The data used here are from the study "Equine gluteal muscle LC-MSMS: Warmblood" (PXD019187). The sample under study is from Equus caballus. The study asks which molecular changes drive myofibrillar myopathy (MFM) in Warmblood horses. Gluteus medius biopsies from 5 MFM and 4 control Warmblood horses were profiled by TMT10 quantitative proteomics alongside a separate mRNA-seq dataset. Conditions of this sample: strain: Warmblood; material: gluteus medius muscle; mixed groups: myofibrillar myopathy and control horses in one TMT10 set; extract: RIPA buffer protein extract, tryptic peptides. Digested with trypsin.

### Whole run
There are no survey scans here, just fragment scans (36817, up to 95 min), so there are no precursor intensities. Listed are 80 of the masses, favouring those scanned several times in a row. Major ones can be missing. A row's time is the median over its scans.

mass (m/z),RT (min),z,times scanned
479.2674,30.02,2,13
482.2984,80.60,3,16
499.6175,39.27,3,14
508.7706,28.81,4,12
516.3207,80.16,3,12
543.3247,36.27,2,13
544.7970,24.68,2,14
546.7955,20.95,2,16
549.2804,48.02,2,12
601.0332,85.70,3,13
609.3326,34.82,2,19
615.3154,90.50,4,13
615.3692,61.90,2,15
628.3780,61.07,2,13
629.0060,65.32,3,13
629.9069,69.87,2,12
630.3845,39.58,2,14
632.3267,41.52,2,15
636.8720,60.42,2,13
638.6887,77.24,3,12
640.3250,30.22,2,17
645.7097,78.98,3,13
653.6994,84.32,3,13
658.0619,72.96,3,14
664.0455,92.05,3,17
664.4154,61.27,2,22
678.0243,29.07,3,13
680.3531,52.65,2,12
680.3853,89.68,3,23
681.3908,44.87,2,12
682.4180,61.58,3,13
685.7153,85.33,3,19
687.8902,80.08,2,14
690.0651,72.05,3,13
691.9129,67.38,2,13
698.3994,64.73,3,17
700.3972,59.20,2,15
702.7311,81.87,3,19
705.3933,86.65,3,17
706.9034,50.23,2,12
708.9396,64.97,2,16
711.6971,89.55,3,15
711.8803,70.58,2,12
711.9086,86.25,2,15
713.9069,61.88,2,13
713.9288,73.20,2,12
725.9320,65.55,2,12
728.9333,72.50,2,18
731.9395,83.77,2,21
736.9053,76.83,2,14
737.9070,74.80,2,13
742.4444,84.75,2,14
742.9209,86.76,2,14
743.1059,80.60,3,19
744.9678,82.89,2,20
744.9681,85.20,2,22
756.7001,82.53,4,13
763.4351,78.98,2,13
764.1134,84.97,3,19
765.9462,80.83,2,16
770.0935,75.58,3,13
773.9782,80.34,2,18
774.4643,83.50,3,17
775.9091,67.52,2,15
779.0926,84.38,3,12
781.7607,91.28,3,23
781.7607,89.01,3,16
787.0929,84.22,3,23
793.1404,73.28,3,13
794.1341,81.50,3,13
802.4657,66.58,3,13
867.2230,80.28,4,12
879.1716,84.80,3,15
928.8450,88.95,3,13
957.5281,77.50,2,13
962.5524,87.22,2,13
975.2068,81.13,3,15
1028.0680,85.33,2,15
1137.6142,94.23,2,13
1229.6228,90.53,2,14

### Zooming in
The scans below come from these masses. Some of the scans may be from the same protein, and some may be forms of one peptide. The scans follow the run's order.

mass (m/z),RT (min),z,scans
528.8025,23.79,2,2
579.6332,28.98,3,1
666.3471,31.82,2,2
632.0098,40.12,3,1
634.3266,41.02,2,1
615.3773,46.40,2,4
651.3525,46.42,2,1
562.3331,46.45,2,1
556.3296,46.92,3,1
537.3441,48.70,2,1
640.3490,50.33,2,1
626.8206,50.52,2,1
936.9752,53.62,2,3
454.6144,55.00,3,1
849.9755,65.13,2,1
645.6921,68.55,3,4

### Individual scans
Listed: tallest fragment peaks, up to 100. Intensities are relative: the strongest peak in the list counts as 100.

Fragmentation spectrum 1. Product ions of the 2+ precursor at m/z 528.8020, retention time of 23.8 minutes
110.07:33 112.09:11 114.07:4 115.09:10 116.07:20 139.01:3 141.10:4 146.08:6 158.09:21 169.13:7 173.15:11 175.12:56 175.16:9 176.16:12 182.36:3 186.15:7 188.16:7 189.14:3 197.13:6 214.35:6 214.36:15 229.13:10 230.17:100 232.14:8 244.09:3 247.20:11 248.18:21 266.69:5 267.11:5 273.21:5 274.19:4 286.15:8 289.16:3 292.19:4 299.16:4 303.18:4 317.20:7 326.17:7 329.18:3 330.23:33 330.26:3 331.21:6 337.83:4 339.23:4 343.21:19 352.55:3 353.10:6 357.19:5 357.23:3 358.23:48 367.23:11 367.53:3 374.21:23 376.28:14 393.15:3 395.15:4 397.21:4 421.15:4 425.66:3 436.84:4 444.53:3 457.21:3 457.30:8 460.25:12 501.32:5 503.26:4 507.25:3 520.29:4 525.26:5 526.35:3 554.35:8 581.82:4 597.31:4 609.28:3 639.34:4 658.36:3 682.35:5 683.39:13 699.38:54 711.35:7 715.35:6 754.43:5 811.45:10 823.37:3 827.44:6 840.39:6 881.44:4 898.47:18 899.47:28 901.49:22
Top candidate: (+229.16)-QPVEAGAR (prob. 0.99)
From: Obscurin (OBSCN, F6WQX2)
Fragment assignments: [(230.17, "tag ion"), (175.12, "y1"), (699.38, "y7"), (358.23, "b1"), (330.23, "a1"), (374.21, "y4"), (158.09, "y1-17"), (683.39, "b4"), (112.09, "imm. R-17"), (229.13, "y2-17"), (811.45, "b6"), (286.15, "y3-17"), (554.35, "b3"), (326.17, "int. PVE"), (682.35, "y7-17"), (357.19, "y4-17"), (525.26, "int. PVEAGA"), (754.43, "b5"), (503.26, "y5"), (520.29, "precursor-17^2"), (397.21, "int. PVEA"), (303.18, "y3"), (526.35, "a3")]

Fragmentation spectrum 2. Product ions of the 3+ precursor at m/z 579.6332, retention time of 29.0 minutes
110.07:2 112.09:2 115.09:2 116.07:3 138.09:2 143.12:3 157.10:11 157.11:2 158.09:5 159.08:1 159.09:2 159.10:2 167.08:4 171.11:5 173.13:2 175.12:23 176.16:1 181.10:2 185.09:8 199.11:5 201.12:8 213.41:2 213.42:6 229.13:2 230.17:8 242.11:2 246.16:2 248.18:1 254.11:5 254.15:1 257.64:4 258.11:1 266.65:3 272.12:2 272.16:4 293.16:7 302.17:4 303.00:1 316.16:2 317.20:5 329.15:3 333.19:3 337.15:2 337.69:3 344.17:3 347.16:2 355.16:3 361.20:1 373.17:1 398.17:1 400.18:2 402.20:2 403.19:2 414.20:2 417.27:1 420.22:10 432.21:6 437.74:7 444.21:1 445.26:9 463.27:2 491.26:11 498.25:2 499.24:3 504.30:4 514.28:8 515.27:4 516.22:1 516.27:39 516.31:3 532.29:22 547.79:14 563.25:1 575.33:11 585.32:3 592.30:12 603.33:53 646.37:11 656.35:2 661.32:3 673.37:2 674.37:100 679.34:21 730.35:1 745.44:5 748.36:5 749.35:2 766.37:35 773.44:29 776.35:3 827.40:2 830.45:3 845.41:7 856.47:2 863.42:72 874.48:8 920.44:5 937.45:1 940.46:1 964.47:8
Top candidate: (+229.16)-SQSAAVTPSSTASSAR (prob. 0.99)
From: ADRM1 26S proteasome ubiquitin receptor (ADRM1, F7DTG1)
Fragment assignments: [(674.37, "b5"), (863.42, "y9"), (603.33, "b4"), (766.37, "y8"), (773.44, "b6"), (175.12, "y1"), (532.29, "b3"), (679.34, "y7"), (592.30, "y6"), (646.37, "a5"), (491.26, "y5"), (157.10, "int. PS-28"), (575.33, "a4"), (420.22, "y4"), (445.26, "b2"), (185.09, "int. PS"), (514.28, "b3-18"), (964.47, "y10"), (230.17, "tag ion"), (201.12, "int. VT"), (874.48, "b7"), (845.41, "y9-18"), (432.21, "y9^2"), (745.44, "a6"), (254.11, "int. PSS-18"), (317.20, "b1"), (158.09, "y1-17"), (199.11, "int. TP"), (171.11, "int. AV"), (748.36, "y8-18"), (515.27, "b3-17"), (504.30, "a3"), (167.08, "int. PS-18"), (272.16, "int. AVT"), (585.32, "b4-18"), (333.19, "y3"), (661.32, "y7-18"), (143.12, "int. AV-28"), (112.09, "imm. R-17"), (403.19, "y4-17"), (856.47, "b7-18"), (229.13, "y2-17"), (173.13, "int. VT-28"), (272.12, "int. PSS"), (347.16, "int. SSTA"), (181.10, "int. TP-18"), (316.16, "y3-17"), (656.35, "b5-18"), (157.11, "y1-18"), (749.35, "y8-18 isotope"), (246.16, "y2"), (159.08, "int. SA"), (254.15, "int. AVT-18"), (417.27, "a2"), (373.17, "int. TPSS"), (444.21, "int. PSSTA")]

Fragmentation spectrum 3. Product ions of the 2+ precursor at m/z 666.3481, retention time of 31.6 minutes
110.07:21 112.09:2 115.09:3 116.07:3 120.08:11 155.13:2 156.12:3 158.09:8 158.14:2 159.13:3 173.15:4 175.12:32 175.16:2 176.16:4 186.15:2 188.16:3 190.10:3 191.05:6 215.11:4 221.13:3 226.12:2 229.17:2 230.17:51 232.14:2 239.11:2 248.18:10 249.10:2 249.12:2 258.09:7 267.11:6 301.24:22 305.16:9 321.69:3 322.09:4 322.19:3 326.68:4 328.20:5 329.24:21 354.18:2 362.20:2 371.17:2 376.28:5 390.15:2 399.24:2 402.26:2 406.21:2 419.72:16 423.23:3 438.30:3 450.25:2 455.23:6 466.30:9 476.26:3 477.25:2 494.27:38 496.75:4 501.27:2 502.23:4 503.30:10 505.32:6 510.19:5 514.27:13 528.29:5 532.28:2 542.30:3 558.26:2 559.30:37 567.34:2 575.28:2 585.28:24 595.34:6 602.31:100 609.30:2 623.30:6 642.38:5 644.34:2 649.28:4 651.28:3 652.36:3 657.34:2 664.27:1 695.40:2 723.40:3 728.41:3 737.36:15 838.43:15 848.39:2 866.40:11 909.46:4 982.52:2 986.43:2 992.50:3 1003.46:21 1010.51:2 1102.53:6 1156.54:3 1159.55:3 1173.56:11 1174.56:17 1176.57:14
Top candidate: (+229.16)-VHEGADATFR (prob. 0.99)
From: Obscurin (OBSCN, F6WQX2)
Fragment assignments: [(230.17, "tag ion"), (494.27, "y4"), (175.12, "y1"), (301.24, "a1"), (329.24, "b1"), (1003.46, "y9"), (110.07, "imm. H"), (419.72, "b6^2"), (838.43, "b6"), (737.36, "y7"), (120.08, "imm. F"), (866.40, "y8"), (466.30, "b2"), (158.09, "y1-17"), (455.23, "b7^2"), (595.34, "b3"), (267.11, "int. HE"), (502.23, "y9^2"), (496.75, "b8-18^2"), (909.46, "b7"), (438.30, "a2"), (476.26, "y4-18"), (322.19, "y2"), (992.50, "b8-18"), (221.13, "int. TF-28"), (652.36, "b4"), (423.23, "y3"), (723.40, "b5"), (112.09, "imm. R-17"), (567.34, "a3"), (657.34, "precursor-18^2"), (239.11, "int. HE-28"), (362.20, "b5^2"), (249.12, "int. TF"), (406.21, "y3-17"), (249.10, "int. HE-18"), (986.43, "y9-17"), (477.25, "y4-17"), (982.52, "a8"), (1010.51, "b8"), (695.40, "a5"), (609.30, "y5"), (848.39, "y8-18")]

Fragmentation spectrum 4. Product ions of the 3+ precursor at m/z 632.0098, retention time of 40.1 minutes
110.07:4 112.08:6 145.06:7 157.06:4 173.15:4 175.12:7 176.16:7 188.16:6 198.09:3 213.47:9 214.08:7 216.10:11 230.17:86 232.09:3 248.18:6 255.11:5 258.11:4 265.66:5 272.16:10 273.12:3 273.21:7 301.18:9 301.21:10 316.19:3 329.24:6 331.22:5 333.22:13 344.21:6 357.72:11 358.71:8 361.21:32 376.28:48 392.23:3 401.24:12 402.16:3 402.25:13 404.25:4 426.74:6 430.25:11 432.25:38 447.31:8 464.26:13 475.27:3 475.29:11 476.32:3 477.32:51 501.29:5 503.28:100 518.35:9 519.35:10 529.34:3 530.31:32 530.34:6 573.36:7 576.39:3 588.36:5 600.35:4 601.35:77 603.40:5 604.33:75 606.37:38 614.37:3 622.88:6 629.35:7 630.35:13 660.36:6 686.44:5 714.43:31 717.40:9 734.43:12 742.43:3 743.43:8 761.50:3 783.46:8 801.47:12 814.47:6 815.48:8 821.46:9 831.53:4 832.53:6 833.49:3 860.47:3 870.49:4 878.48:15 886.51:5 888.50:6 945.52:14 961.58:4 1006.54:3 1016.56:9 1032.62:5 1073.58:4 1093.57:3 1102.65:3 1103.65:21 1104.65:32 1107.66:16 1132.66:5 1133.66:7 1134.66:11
Top candidate: (+229.16)-TAQALSSGAGSQETK(+229.16) (prob. 0.99)
From: Serine/threonine-protein kinase OSR1 (OXSR1, F7CMY7)
Fragment assignments: [(230.17, "tag ion"), (601.35, "b4"), (477.32, "y2"), (376.28, "y1"), (606.37, "y3"), (530.31, "b3"), (714.43, "b5"), (878.48, "y6"), (945.52, "b8"), (402.25, "b2"), (734.43, "y4"), (801.47, "b6"), (216.10, "int. SGA"), (272.16, "int. ALS"), (821.46, "y5"), (1016.56, "b9"), (717.40, "y4-17"), (358.71, "y4-18^2"), (783.46, "b6-18"), (573.36, "a4"), (214.08, "int. SSG-18"), (888.50, "b7"), (588.36, "y3-18"), (686.44, "a5"), (331.22, "b1"), (255.11, "int. GSQ-18"), (1073.58, "b10"), (870.49, "b7-18"), (232.09, "int. SSG"), (273.12, "int. GSQ"), (1093.57, "y9"), (402.16, "int. GSQE"), (198.09, "int. SGA-18"), (860.47, "y6-18"), (1006.54, "y8")]

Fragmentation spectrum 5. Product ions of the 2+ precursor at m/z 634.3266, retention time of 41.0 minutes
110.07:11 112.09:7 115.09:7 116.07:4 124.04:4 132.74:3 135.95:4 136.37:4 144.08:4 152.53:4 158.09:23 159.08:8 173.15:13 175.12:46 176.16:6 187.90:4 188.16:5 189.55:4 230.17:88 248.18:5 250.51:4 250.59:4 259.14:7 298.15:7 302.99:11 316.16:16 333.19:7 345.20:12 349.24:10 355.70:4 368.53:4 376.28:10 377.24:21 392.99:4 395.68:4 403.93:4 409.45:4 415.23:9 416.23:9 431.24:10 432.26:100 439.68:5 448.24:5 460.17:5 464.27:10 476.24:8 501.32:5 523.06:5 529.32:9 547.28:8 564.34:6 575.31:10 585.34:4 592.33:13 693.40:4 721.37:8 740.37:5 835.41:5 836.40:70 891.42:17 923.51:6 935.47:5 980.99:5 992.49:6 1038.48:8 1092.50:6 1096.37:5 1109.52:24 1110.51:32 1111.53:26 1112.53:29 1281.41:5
Top candidate: (+229.16)-FSQEDVGTR (prob. 0.99)
From: Obscurin (OBSCN, F6WQX2)
Fragment assignments: [(432.26, "y4"), (230.17, "tag ion"), (836.40, "b5"), (175.12, "y1"), (158.09, "y1-17"), (377.24, "b1"), (891.42, "y8"), (316.16, "y3-17"), (592.33, "b3"), (349.24, "a1"), (575.31, "b3-17"), (464.27, "b2"), (415.23, "y4-17"), (547.28, "y5"), (159.08, "int. GT"), (721.37, "b4"), (333.19, "y3"), (259.14, "y2-17"), (112.09, "imm. R-17"), (992.49, "b7"), (564.34, "a3"), (935.47, "b6"), (460.17, "int. SQED")]

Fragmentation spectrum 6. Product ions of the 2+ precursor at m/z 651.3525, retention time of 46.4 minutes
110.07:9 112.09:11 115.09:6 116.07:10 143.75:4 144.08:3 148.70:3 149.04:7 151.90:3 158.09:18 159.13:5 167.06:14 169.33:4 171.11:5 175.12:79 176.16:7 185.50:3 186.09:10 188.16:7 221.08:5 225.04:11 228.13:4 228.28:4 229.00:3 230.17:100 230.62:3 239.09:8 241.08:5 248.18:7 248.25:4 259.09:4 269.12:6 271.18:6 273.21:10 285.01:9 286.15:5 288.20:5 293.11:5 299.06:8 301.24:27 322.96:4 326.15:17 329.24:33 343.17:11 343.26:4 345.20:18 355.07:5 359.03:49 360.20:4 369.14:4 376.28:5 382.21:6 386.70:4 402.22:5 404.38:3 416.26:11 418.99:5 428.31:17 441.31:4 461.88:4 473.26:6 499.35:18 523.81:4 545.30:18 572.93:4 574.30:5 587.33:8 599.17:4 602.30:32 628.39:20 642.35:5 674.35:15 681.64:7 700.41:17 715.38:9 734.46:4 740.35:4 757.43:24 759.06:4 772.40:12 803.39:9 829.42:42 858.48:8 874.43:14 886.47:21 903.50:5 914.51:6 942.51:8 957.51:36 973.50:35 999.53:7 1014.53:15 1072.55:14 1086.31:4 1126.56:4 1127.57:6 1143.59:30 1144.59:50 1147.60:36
Top candidate: (+229.16)-DGAELGGLGQR (prob. 0.99)
From: Obscurin (OBSCN, F6WQX2)
Fragment assignments: [(230.17, "tag ion"), (175.12, "y1"), (829.42, "b7"), (957.51, "y10"), (602.30, "b4"), (345.20, "b1"), (158.09, "y1-17"), (700.41, "y7"), (772.40, "b6"), (112.09, "imm. R-17"), (343.17, "y3-17"), (715.38, "b5"), (942.51, "b8"), (587.33, "y6"), (999.53, "b9"), (473.26, "b3"), (914.51, "a8"), (286.15, "y2-17"), (574.30, "a4"), (402.22, "b2"), (642.35, "precursor-18^2"), (228.13, "int. LGG"), (360.20, "y3")]

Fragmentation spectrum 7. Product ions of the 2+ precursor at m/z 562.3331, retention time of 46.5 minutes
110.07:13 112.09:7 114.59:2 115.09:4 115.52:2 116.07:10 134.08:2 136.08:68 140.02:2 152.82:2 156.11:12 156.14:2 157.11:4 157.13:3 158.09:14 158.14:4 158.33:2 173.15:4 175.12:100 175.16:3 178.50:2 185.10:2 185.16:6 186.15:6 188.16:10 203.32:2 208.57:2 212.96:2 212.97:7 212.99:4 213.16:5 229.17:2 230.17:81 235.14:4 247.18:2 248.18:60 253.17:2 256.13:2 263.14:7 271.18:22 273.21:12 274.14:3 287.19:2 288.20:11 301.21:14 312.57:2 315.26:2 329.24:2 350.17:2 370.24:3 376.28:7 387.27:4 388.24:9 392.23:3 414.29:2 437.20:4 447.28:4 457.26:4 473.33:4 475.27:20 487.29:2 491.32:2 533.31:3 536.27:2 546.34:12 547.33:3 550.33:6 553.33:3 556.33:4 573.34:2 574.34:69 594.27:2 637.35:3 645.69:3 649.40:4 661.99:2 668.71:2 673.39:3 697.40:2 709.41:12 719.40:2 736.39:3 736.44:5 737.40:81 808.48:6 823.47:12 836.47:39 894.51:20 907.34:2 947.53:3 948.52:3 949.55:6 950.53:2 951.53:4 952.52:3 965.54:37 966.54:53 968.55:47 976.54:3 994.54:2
Top candidate: (+229.16)-ASSVYVIR (prob. 0.99)
From: Obscurin (OBSCN, F6WQX2)
Fragment assignments: [(175.12, "y1"), (230.17, "tag ion"), (737.40, "b5"), (574.34, "b4"), (136.08, "imm. Y"), (836.47, "b6"), (271.18, "y2-17"), (475.27, "b3"), (301.21, "b1"), (158.09, "y1-17"), (546.34, "a4"), (273.21, "a1"), (823.47, "y7"), (709.41, "a5"), (288.20, "y2"), (388.24, "b2"), (112.09, "imm. R-17"), (263.14, "int. VY"), (808.48, "a6"), (949.55, "b7"), (550.33, "y4"), (185.16, "int. VI-28"), (213.16, "int. VI"), (736.44, "y6"), (235.14, "int. VY-28"), (457.26, "b3-18"), (157.11, "y1-18"), (649.40, "y5"), (447.28, "a3"), (556.33, "b4-18"), (437.20, "int. SSVY"), (387.27, "y3"), (370.24, "y3-17"), (533.31, "y4-17"), (274.14, "int. SSV"), (553.33, "precursor-18^2"), (256.13, "int. SSV-18"), (719.40, "b5-18"), (350.17, "int. SVY")]

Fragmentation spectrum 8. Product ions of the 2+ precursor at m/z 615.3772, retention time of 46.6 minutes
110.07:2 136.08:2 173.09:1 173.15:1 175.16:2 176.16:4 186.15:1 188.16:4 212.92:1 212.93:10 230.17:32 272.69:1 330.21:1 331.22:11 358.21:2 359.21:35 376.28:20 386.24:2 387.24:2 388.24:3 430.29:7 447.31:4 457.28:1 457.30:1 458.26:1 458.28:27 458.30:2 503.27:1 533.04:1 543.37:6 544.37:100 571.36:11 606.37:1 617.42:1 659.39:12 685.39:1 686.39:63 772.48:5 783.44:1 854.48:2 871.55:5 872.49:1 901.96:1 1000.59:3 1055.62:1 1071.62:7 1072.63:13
Top candidate: (+229.16)-EVIDPAK(+229.16) (prob. 0.98)
From: Alpha-2-HS-glycoprotein (AHSG, A0A5F5Q0V8)
Fragment assignments: [(544.37, "y3"), (686.39, "b4"), (359.21, "b1"), (230.17, "tag ion"), (458.28, "b2"), (376.28, "y1"), (659.39, "y4"), (331.22, "a1"), (571.36, "b3"), (430.29, "a2"), (543.37, "a3"), (772.48, "y5"), (871.55, "y6"), (447.31, "y2"), (854.48, "b6"), (783.44, "b5"), (606.37, "precursor-18^2")]

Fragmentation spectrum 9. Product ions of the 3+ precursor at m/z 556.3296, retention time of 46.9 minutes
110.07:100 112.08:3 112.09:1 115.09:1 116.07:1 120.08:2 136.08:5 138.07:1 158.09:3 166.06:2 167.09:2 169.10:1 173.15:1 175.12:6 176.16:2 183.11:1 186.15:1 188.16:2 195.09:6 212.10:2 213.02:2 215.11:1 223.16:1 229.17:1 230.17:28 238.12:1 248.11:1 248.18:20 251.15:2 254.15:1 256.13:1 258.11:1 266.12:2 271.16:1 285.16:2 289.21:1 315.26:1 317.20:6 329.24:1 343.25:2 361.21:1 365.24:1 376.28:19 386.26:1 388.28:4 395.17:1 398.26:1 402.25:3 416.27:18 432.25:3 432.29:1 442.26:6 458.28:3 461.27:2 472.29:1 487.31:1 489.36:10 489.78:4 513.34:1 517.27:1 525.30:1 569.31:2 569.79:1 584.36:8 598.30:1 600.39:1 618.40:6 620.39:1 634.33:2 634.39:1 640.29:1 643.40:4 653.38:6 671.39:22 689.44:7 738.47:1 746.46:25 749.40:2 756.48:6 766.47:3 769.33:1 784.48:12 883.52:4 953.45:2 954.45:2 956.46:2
Top candidate: (+229.16)-SVPASLHGAELK(+229.16) (prob. 0.99)
From: Obscurin (OBSCN, F6WQX2)
Fragment assignments: [(110.07, "imm. H"), (230.17, "tag ion"), (746.46, "y5"), (671.39, "b5"), (376.28, "y1"), (416.27, "b2"), (784.48, "b6"), (489.36, "y2"), (584.36, "b4"), (689.44, "y4"), (195.09, "int. HG"), (653.38, "b5-18"), (442.26, "y6^2"), (317.20, "b1"), (756.48, "a6"), (618.40, "y3"), (643.40, "a5"), (489.78, "b8^2"), (388.28, "a2"), (883.52, "y6"), (766.47, "b6-18"), (167.09, "int. HG-28"), (266.12, "int. HGA"), (461.27, "b7^2"), (251.15, "int. LH"), (600.39, "y3-18"), (238.12, "int. PAS-18"), (395.17, "int. HGAE"), (256.13, "int. PAS"), (223.16, "int. LH-28"), (525.30, "b9^2"), (289.21, "a1"), (258.11, "int. GAE"), (169.10, "int. PA"), (398.26, "b2-18")]

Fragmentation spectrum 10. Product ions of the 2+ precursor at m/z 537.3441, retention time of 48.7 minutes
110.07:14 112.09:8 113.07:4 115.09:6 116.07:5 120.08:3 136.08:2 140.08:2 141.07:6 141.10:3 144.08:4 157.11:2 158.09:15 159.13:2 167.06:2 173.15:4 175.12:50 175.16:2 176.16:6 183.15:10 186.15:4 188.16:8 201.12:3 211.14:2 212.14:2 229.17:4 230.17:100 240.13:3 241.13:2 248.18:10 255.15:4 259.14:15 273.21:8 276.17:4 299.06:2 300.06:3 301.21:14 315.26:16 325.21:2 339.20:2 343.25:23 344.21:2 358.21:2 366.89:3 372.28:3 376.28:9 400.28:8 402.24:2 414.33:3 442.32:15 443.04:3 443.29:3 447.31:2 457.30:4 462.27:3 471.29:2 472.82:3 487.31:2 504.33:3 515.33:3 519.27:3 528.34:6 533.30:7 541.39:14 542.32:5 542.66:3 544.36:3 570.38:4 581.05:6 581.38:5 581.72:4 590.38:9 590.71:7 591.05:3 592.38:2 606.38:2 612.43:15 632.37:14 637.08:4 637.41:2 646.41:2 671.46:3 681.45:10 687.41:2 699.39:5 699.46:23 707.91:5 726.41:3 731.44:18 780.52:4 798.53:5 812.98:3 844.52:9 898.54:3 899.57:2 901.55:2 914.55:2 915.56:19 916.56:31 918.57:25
Top candidate: (+229.16)-LVVASVTR (prob. 0.99)
From: Obscurin (OBSCN, F6WQX2)
Fragment assignments: [(230.17, "tag ion"), (175.12, "y1"), (343.25, "b1"), (699.46, "b5"), (731.44, "y7"), (315.26, "a1"), (442.32, "b2"), (612.43, "b4"), (158.09, "y1-17"), (259.14, "y2-17"), (632.37, "y6"), (541.39, "b3"), (681.45, "b5-18"), (112.09, "imm. R-17"), (533.30, "y5"), (528.34, "precursor-18^2"), (798.53, "b6"), (780.52, "b6-18"), (276.17, "y2"), (462.27, "y4"), (414.33, "a2"), (671.46, "a5"), (358.21, "y3-17"), (157.11, "y1-18"), (899.57, "b7")]

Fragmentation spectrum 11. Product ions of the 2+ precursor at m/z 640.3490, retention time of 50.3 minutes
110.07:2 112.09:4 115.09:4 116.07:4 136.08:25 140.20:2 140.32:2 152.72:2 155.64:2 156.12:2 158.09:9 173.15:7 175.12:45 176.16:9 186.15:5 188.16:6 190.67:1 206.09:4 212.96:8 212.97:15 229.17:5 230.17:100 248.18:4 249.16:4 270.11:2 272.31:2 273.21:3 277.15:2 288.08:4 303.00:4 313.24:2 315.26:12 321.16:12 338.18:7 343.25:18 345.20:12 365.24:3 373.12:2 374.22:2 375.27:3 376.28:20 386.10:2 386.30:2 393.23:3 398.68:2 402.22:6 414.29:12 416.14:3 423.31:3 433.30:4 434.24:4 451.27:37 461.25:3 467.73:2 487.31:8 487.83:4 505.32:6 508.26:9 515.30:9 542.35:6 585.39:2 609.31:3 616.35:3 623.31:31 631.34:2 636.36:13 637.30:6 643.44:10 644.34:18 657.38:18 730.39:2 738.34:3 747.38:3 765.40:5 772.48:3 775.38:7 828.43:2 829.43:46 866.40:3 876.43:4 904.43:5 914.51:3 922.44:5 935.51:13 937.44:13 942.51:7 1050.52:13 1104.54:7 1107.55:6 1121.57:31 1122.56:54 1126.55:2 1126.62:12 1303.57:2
Top candidate: (+229.16)-LAQDGDLYR (prob. 0.99)
From: Obscurin (OBSCN, F6WQX2)
Fragment assignments: [(230.17, "tag ion"), (829.43, "b6"), (175.12, "y1"), (451.27, "y3"), (623.31, "y5"), (136.08, "imm. Y"), (657.38, "b4"), (343.25, "b1"), (937.44, "y8"), (321.16, "y2-17"), (414.29, "b2"), (315.26, "a1"), (158.09, "y1-17"), (338.18, "y2"), (942.51, "b7"), (542.35, "b3"), (112.09, "imm. R-17"), (288.08, "int. DGD"), (434.24, "y3-17"), (738.34, "y6"), (866.40, "y7"), (416.14, "int. QDGD"), (914.51, "a7"), (631.34, "precursor-18^2"), (386.30, "a2")]

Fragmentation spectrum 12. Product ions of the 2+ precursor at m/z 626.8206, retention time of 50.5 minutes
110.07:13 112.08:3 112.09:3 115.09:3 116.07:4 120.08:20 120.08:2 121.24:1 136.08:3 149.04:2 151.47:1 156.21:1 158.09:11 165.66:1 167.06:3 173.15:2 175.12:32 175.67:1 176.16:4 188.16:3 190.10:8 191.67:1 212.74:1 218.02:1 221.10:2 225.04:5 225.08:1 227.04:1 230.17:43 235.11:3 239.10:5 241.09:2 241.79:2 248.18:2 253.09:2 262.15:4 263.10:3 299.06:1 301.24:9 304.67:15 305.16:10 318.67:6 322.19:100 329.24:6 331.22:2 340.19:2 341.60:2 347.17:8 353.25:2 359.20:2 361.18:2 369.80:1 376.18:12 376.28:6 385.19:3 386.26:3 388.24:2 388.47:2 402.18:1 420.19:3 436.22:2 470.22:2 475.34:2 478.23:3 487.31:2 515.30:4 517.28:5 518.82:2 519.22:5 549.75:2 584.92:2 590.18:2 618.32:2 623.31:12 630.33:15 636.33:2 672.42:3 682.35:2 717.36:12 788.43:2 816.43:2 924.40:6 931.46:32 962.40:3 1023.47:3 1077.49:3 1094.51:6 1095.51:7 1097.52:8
Top candidate: (+229.16)-VGEDSVDFR (prob. 0.99)
From: Obscurin (OBSCN, F6WQX2)
Fragment assignments: [(322.19, "y2"), (230.17, "tag ion"), (175.12, "y1"), (931.46, "b7"), (120.08, "imm. F"), (630.33, "b4"), (717.36, "b5"), (623.31, "y5"), (158.09, "y1-17"), (305.16, "y2-17"), (301.24, "a1"), (329.24, "b1"), (924.40, "y8"), (515.30, "b3"), (112.09, "imm. R-17"), (235.11, "int. DF-28"), (420.19, "y3-17"), (386.26, "b2"), (263.10, "int. DF"), (487.31, "a3"), (816.43, "b6"), (618.32, "precursor-17^2"), (788.43, "a6")]

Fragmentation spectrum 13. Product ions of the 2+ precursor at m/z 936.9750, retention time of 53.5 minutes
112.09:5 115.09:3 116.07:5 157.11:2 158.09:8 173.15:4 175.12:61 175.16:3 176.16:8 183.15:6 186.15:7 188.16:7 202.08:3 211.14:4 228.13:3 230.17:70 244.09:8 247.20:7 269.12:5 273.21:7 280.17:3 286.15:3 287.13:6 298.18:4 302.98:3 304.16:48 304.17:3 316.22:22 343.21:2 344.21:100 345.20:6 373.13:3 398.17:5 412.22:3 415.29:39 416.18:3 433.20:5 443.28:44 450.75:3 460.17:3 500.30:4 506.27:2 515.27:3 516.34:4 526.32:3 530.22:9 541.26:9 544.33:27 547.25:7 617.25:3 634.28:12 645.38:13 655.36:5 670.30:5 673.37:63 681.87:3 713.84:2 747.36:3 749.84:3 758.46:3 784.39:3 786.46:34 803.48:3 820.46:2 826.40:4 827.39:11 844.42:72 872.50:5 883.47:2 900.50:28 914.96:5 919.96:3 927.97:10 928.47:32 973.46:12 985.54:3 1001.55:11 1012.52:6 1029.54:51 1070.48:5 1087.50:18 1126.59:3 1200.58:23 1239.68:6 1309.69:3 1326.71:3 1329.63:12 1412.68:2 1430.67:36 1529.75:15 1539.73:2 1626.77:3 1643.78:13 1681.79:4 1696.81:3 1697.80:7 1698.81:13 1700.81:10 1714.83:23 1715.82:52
Top candidate: (+229.16)-NVTELNEPLSNEER (prob. 0.99)
From: Tyrosine 3-monooxygenase/tryptophan 5-monooxygenase activation protein gamma (YWHAG, F6ZFH9)
Fragment assignments: [(344.21, "b1"), (844.42, "y7"), (230.17, "tag ion"), (673.37, "b4"), (175.12, "y1"), (1029.54, "b7"), (304.16, "y2"), (443.28, "b2"), (415.29, "a2"), (1430.67, "y12"), (786.46, "b5"), (928.47, "precursor-17^2"), (900.50, "b6"), (544.33, "b3"), (1200.58, "y10"), (316.22, "a1"), (1087.50, "y9"), (1529.75, "y13"), (645.38, "a4"), (634.28, "y5"), (973.46, "y8"), (1329.63, "y11"), (827.39, "y7-17"), (1001.55, "a7"), (927.97, "precursor-18^2"), (530.22, "y4-17"), (541.26, "int. PLSNE"), (244.09, "int. NE"), (158.09, "y1-17"), (547.25, "y4"), (287.13, "y2-17"), (183.15, "int. PL-28"), (1239.68, "b9"), (1012.52, "b7-17"), (1070.48, "y9-17"), (670.30, "int. PLSNEE"), (872.50, "a6"), (112.09, "imm. R-17"), (655.36, "b4-18"), (433.20, "y3"), (826.40, "y7-18"), (298.18, "int. PLS"), (516.34, "a3"), (211.14, "int. PL"), (617.25, "y5-17"), (416.18, "y3-17"), (1126.59, "b8"), (280.17, "int. PLS-18"), (1326.71, "b10"), (526.32, "b3-18"), (747.36, "y6"), (202.08, "int. SN"), (228.13, "int. LN"), (1309.69, "b10-17"), (412.22, "int. PLSN"), (373.13, "int. NEE"), (286.15, "y2-18"), (758.46, "a5"), (460.17, "int. SNEE"), (157.11, "y1-18"), (883.47, "b6-17")]

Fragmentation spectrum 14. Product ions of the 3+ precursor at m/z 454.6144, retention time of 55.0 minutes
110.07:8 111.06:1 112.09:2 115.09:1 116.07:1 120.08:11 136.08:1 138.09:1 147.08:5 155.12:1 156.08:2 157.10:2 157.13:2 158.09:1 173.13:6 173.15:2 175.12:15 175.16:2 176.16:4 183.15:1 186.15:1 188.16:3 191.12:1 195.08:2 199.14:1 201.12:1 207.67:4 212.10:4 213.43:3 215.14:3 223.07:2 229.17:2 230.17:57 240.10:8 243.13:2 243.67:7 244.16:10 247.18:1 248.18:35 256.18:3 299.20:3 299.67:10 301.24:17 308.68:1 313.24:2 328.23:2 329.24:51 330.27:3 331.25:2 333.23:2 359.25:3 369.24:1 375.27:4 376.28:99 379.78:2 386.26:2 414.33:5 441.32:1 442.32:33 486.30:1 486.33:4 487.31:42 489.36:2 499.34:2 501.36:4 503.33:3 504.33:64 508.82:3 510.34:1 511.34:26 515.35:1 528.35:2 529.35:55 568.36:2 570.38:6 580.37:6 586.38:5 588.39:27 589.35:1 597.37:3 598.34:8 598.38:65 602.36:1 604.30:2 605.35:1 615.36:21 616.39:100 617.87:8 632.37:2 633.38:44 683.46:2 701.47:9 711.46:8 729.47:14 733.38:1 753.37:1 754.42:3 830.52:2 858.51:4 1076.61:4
Top candidate: (+229.16)-VISSIEQK(+229.16) (prob. 0.90); (+229.16)-VLSSIEQK(+229.16) (prob. 0.05)
The I/L forms fit the peaks equally well.
From: Tyrosine 3-monooxygenase/tryptophan 5-monooxygenase activation protein gamma (YWHAG, F6ZFH9)
Fragment assignments (first sequence): [(616.39, "b4"), (376.28, "y1"), (598.38, "b4-18"), (504.33, "y2"), (230.17, "tag ion"), (529.35, "b3"), (329.24, "b1"), (633.38, "y3"), (487.31, "y2-17"), (442.32, "b2"), (588.39, "a4"), (511.34, "b3-18"), (615.36, "y3-18"), (301.24, "a1"), (729.47, "b5"), (244.16, "y2-17^2"), (701.47, "a5"), (711.46, "b5-18"), (173.13, "int. IS-28"), (414.33, "a2"), (858.51, "b6"), (486.33, "y2-18"), (501.36, "a3"), (215.14, "int. IE-28"), (359.25, "y1-17"), (243.13, "int. IE"), (830.52, "a6"), (308.68, "y3-17^2"), (201.12, "int. IS")]

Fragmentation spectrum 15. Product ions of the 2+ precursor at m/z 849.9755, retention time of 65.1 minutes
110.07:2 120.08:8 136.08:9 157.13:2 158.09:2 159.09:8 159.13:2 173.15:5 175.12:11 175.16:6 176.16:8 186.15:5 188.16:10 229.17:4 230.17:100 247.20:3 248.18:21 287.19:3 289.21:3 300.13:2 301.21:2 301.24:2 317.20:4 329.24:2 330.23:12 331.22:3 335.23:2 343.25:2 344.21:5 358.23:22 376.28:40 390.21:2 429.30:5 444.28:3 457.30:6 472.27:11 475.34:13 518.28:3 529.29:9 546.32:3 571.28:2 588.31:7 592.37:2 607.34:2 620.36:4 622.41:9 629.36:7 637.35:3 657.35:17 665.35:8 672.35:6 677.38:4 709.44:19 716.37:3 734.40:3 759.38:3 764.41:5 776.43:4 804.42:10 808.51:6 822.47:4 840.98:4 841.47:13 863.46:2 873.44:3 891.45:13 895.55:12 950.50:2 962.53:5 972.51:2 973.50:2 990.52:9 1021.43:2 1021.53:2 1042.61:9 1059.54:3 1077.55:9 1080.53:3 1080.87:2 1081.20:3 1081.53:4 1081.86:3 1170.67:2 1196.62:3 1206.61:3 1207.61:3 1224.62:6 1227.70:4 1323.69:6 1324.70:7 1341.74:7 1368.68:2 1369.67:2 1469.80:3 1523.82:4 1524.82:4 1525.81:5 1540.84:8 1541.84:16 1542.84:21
Top candidate: (+229.16)-QNGQFSVSFVK(+229.16) (prob. 0.99)
From: Alpha-2-HS-glycoprotein (AHSG, A0A5F5Q0V8)
Fragment assignments: [(230.17, "tag ion"), (376.28, "y1"), (358.23, "b1"), (709.44, "y4"), (657.35, "b4"), (475.34, "y2"), (841.47, "precursor-17^2"), (891.45, "b6"), (895.55, "y6"), (330.23, "a1"), (472.27, "b2"), (804.42, "b5"), (622.41, "y3"), (529.29, "b3"), (1042.61, "y7"), (990.52, "b7"), (1077.55, "b8"), (120.08, "imm. F"), (629.36, "a4"), (1324.70, "b10 isotope"), (1341.74, "y10"), (1323.69, "b10"), (1224.62, "b9"), (808.51, "y5"), (962.53, "a7"), (1227.70, "y9"), (776.43, "a5"), (840.98, "precursor-18^2"), (873.44, "b6-18"), (1207.61, "b9-18 isotope"), (1206.61, "b9-18"), (1196.62, "a9"), (444.28, "a2"), (1059.54, "b8-18"), (300.13, "int. NGQ"), (863.46, "a6"), (973.50, "b7-18 isotope"), (1170.67, "y8"), (972.51, "b7-18")]

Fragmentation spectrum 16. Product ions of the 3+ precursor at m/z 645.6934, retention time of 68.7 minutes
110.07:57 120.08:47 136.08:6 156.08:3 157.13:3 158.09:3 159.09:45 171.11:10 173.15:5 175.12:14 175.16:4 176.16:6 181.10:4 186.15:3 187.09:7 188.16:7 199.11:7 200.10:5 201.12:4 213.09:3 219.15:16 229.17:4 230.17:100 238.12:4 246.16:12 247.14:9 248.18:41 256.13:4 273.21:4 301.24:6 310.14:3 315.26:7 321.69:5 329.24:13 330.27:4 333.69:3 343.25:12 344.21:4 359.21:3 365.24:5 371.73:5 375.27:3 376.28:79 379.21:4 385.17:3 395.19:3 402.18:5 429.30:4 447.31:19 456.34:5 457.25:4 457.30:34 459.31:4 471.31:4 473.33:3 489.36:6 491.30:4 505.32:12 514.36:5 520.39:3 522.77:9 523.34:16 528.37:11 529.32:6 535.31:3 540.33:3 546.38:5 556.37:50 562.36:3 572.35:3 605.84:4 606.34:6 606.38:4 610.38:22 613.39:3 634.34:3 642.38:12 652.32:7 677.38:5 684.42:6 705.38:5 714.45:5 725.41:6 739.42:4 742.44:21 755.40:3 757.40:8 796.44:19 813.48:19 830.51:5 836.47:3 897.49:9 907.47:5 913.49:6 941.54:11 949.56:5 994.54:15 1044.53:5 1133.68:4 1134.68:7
Top candidate: (+229.16)-VQVWAQPTGESFK(+229.16) (prob. 0.99)
From: Alpha-2-HS-glycoprotein (AHSG, A0A5F5Q0V8)
Fragment assignments: [(230.17, "tag ion"), (376.28, "y1"), (556.37, "b3"), (120.08, "imm. F"), (159.09, "imm. W"), (457.30, "b2"), (610.38, "y3"), (742.44, "b4"), (796.44, "y5"), (813.48, "b5"), (523.34, "y2"), (994.54, "y7"), (329.24, "b1"), (528.37, "a3"), (941.54, "b6"), (171.11, "int. PT-28"), (897.49, "y6"), (199.11, "int. PT"), (301.24, "a1"), (714.45, "a4"), (200.10, "int. AQ"), (238.12, "int. PTG-18"), (429.30, "a2"), (739.42, "y4"), (256.13, "int. PTG"), (181.10, "int. PT-18"), (385.17, "int. PTGE")]

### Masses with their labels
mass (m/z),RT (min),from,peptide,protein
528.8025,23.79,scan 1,(+229.16)-QPVEAGAR,OBSCN
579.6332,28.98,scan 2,(+229.16)-SQSAAVTPSSTASSAR,ADRM1
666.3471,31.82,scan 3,(+229.16)-VHEGADATFR,OBSCN
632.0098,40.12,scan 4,(+229.16)-TAQALSSGAGSQETK(+229.16),OXSR1
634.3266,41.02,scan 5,(+229.16)-FSQEDVGTR,OBSCN
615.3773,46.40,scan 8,(+229.16)-EVIDPAK(+229.16),AHSG
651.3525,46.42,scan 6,(+229.16)-DGAELGGLGQR,OBSCN
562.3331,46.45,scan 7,(+229.16)-ASSVYVIR,OBSCN
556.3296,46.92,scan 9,(+229.16)-SVPASLHGAELK(+229.16),OBSCN
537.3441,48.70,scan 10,(+229.16)-LVVASVTR,OBSCN
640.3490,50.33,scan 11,(+229.16)-LAQDGDLYR,OBSCN
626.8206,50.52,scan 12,(+229.16)-VGEDSVDFR,OBSCN
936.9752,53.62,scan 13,(+229.16)-NVTELNEPLSNEER,YWHAG
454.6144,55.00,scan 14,(+229.16)-VISSIEQK(+229.16),YWHAG
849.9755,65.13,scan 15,(+229.16)-QNGQFSVSFVK(+229.16),AHSG
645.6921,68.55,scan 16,(+229.16)-VQVWAQPTGESFK(+229.16),AHSG

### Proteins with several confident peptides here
- Scans 1, 3, 5, 6, 7, 9, 10, 11 and 12: 9 peptides of Obscurin (OBSCN, F6WQX2). These scans cover residues 47-54, 57-65, 120-129, 651-658, 670-681, 830-849, 852-859 and 869-877 of its 8977 residues.
- Scans 8, 15 and 16: 3 peptides of Alpha-2-HS-glycoprotein (AHSG, A0A5F5Q0V8). These scans cover residues 66-78, 120-130 and 211-217 of its 363 residues.
- Scans 13 and 14: 2 peptides of Tyrosine 3-monooxygenase/tryptophan 5-monooxygenase activation protein gamma (YWHAG, F6ZFH9). These scans cover residues 29-42 and 62-69 of its 247 residues.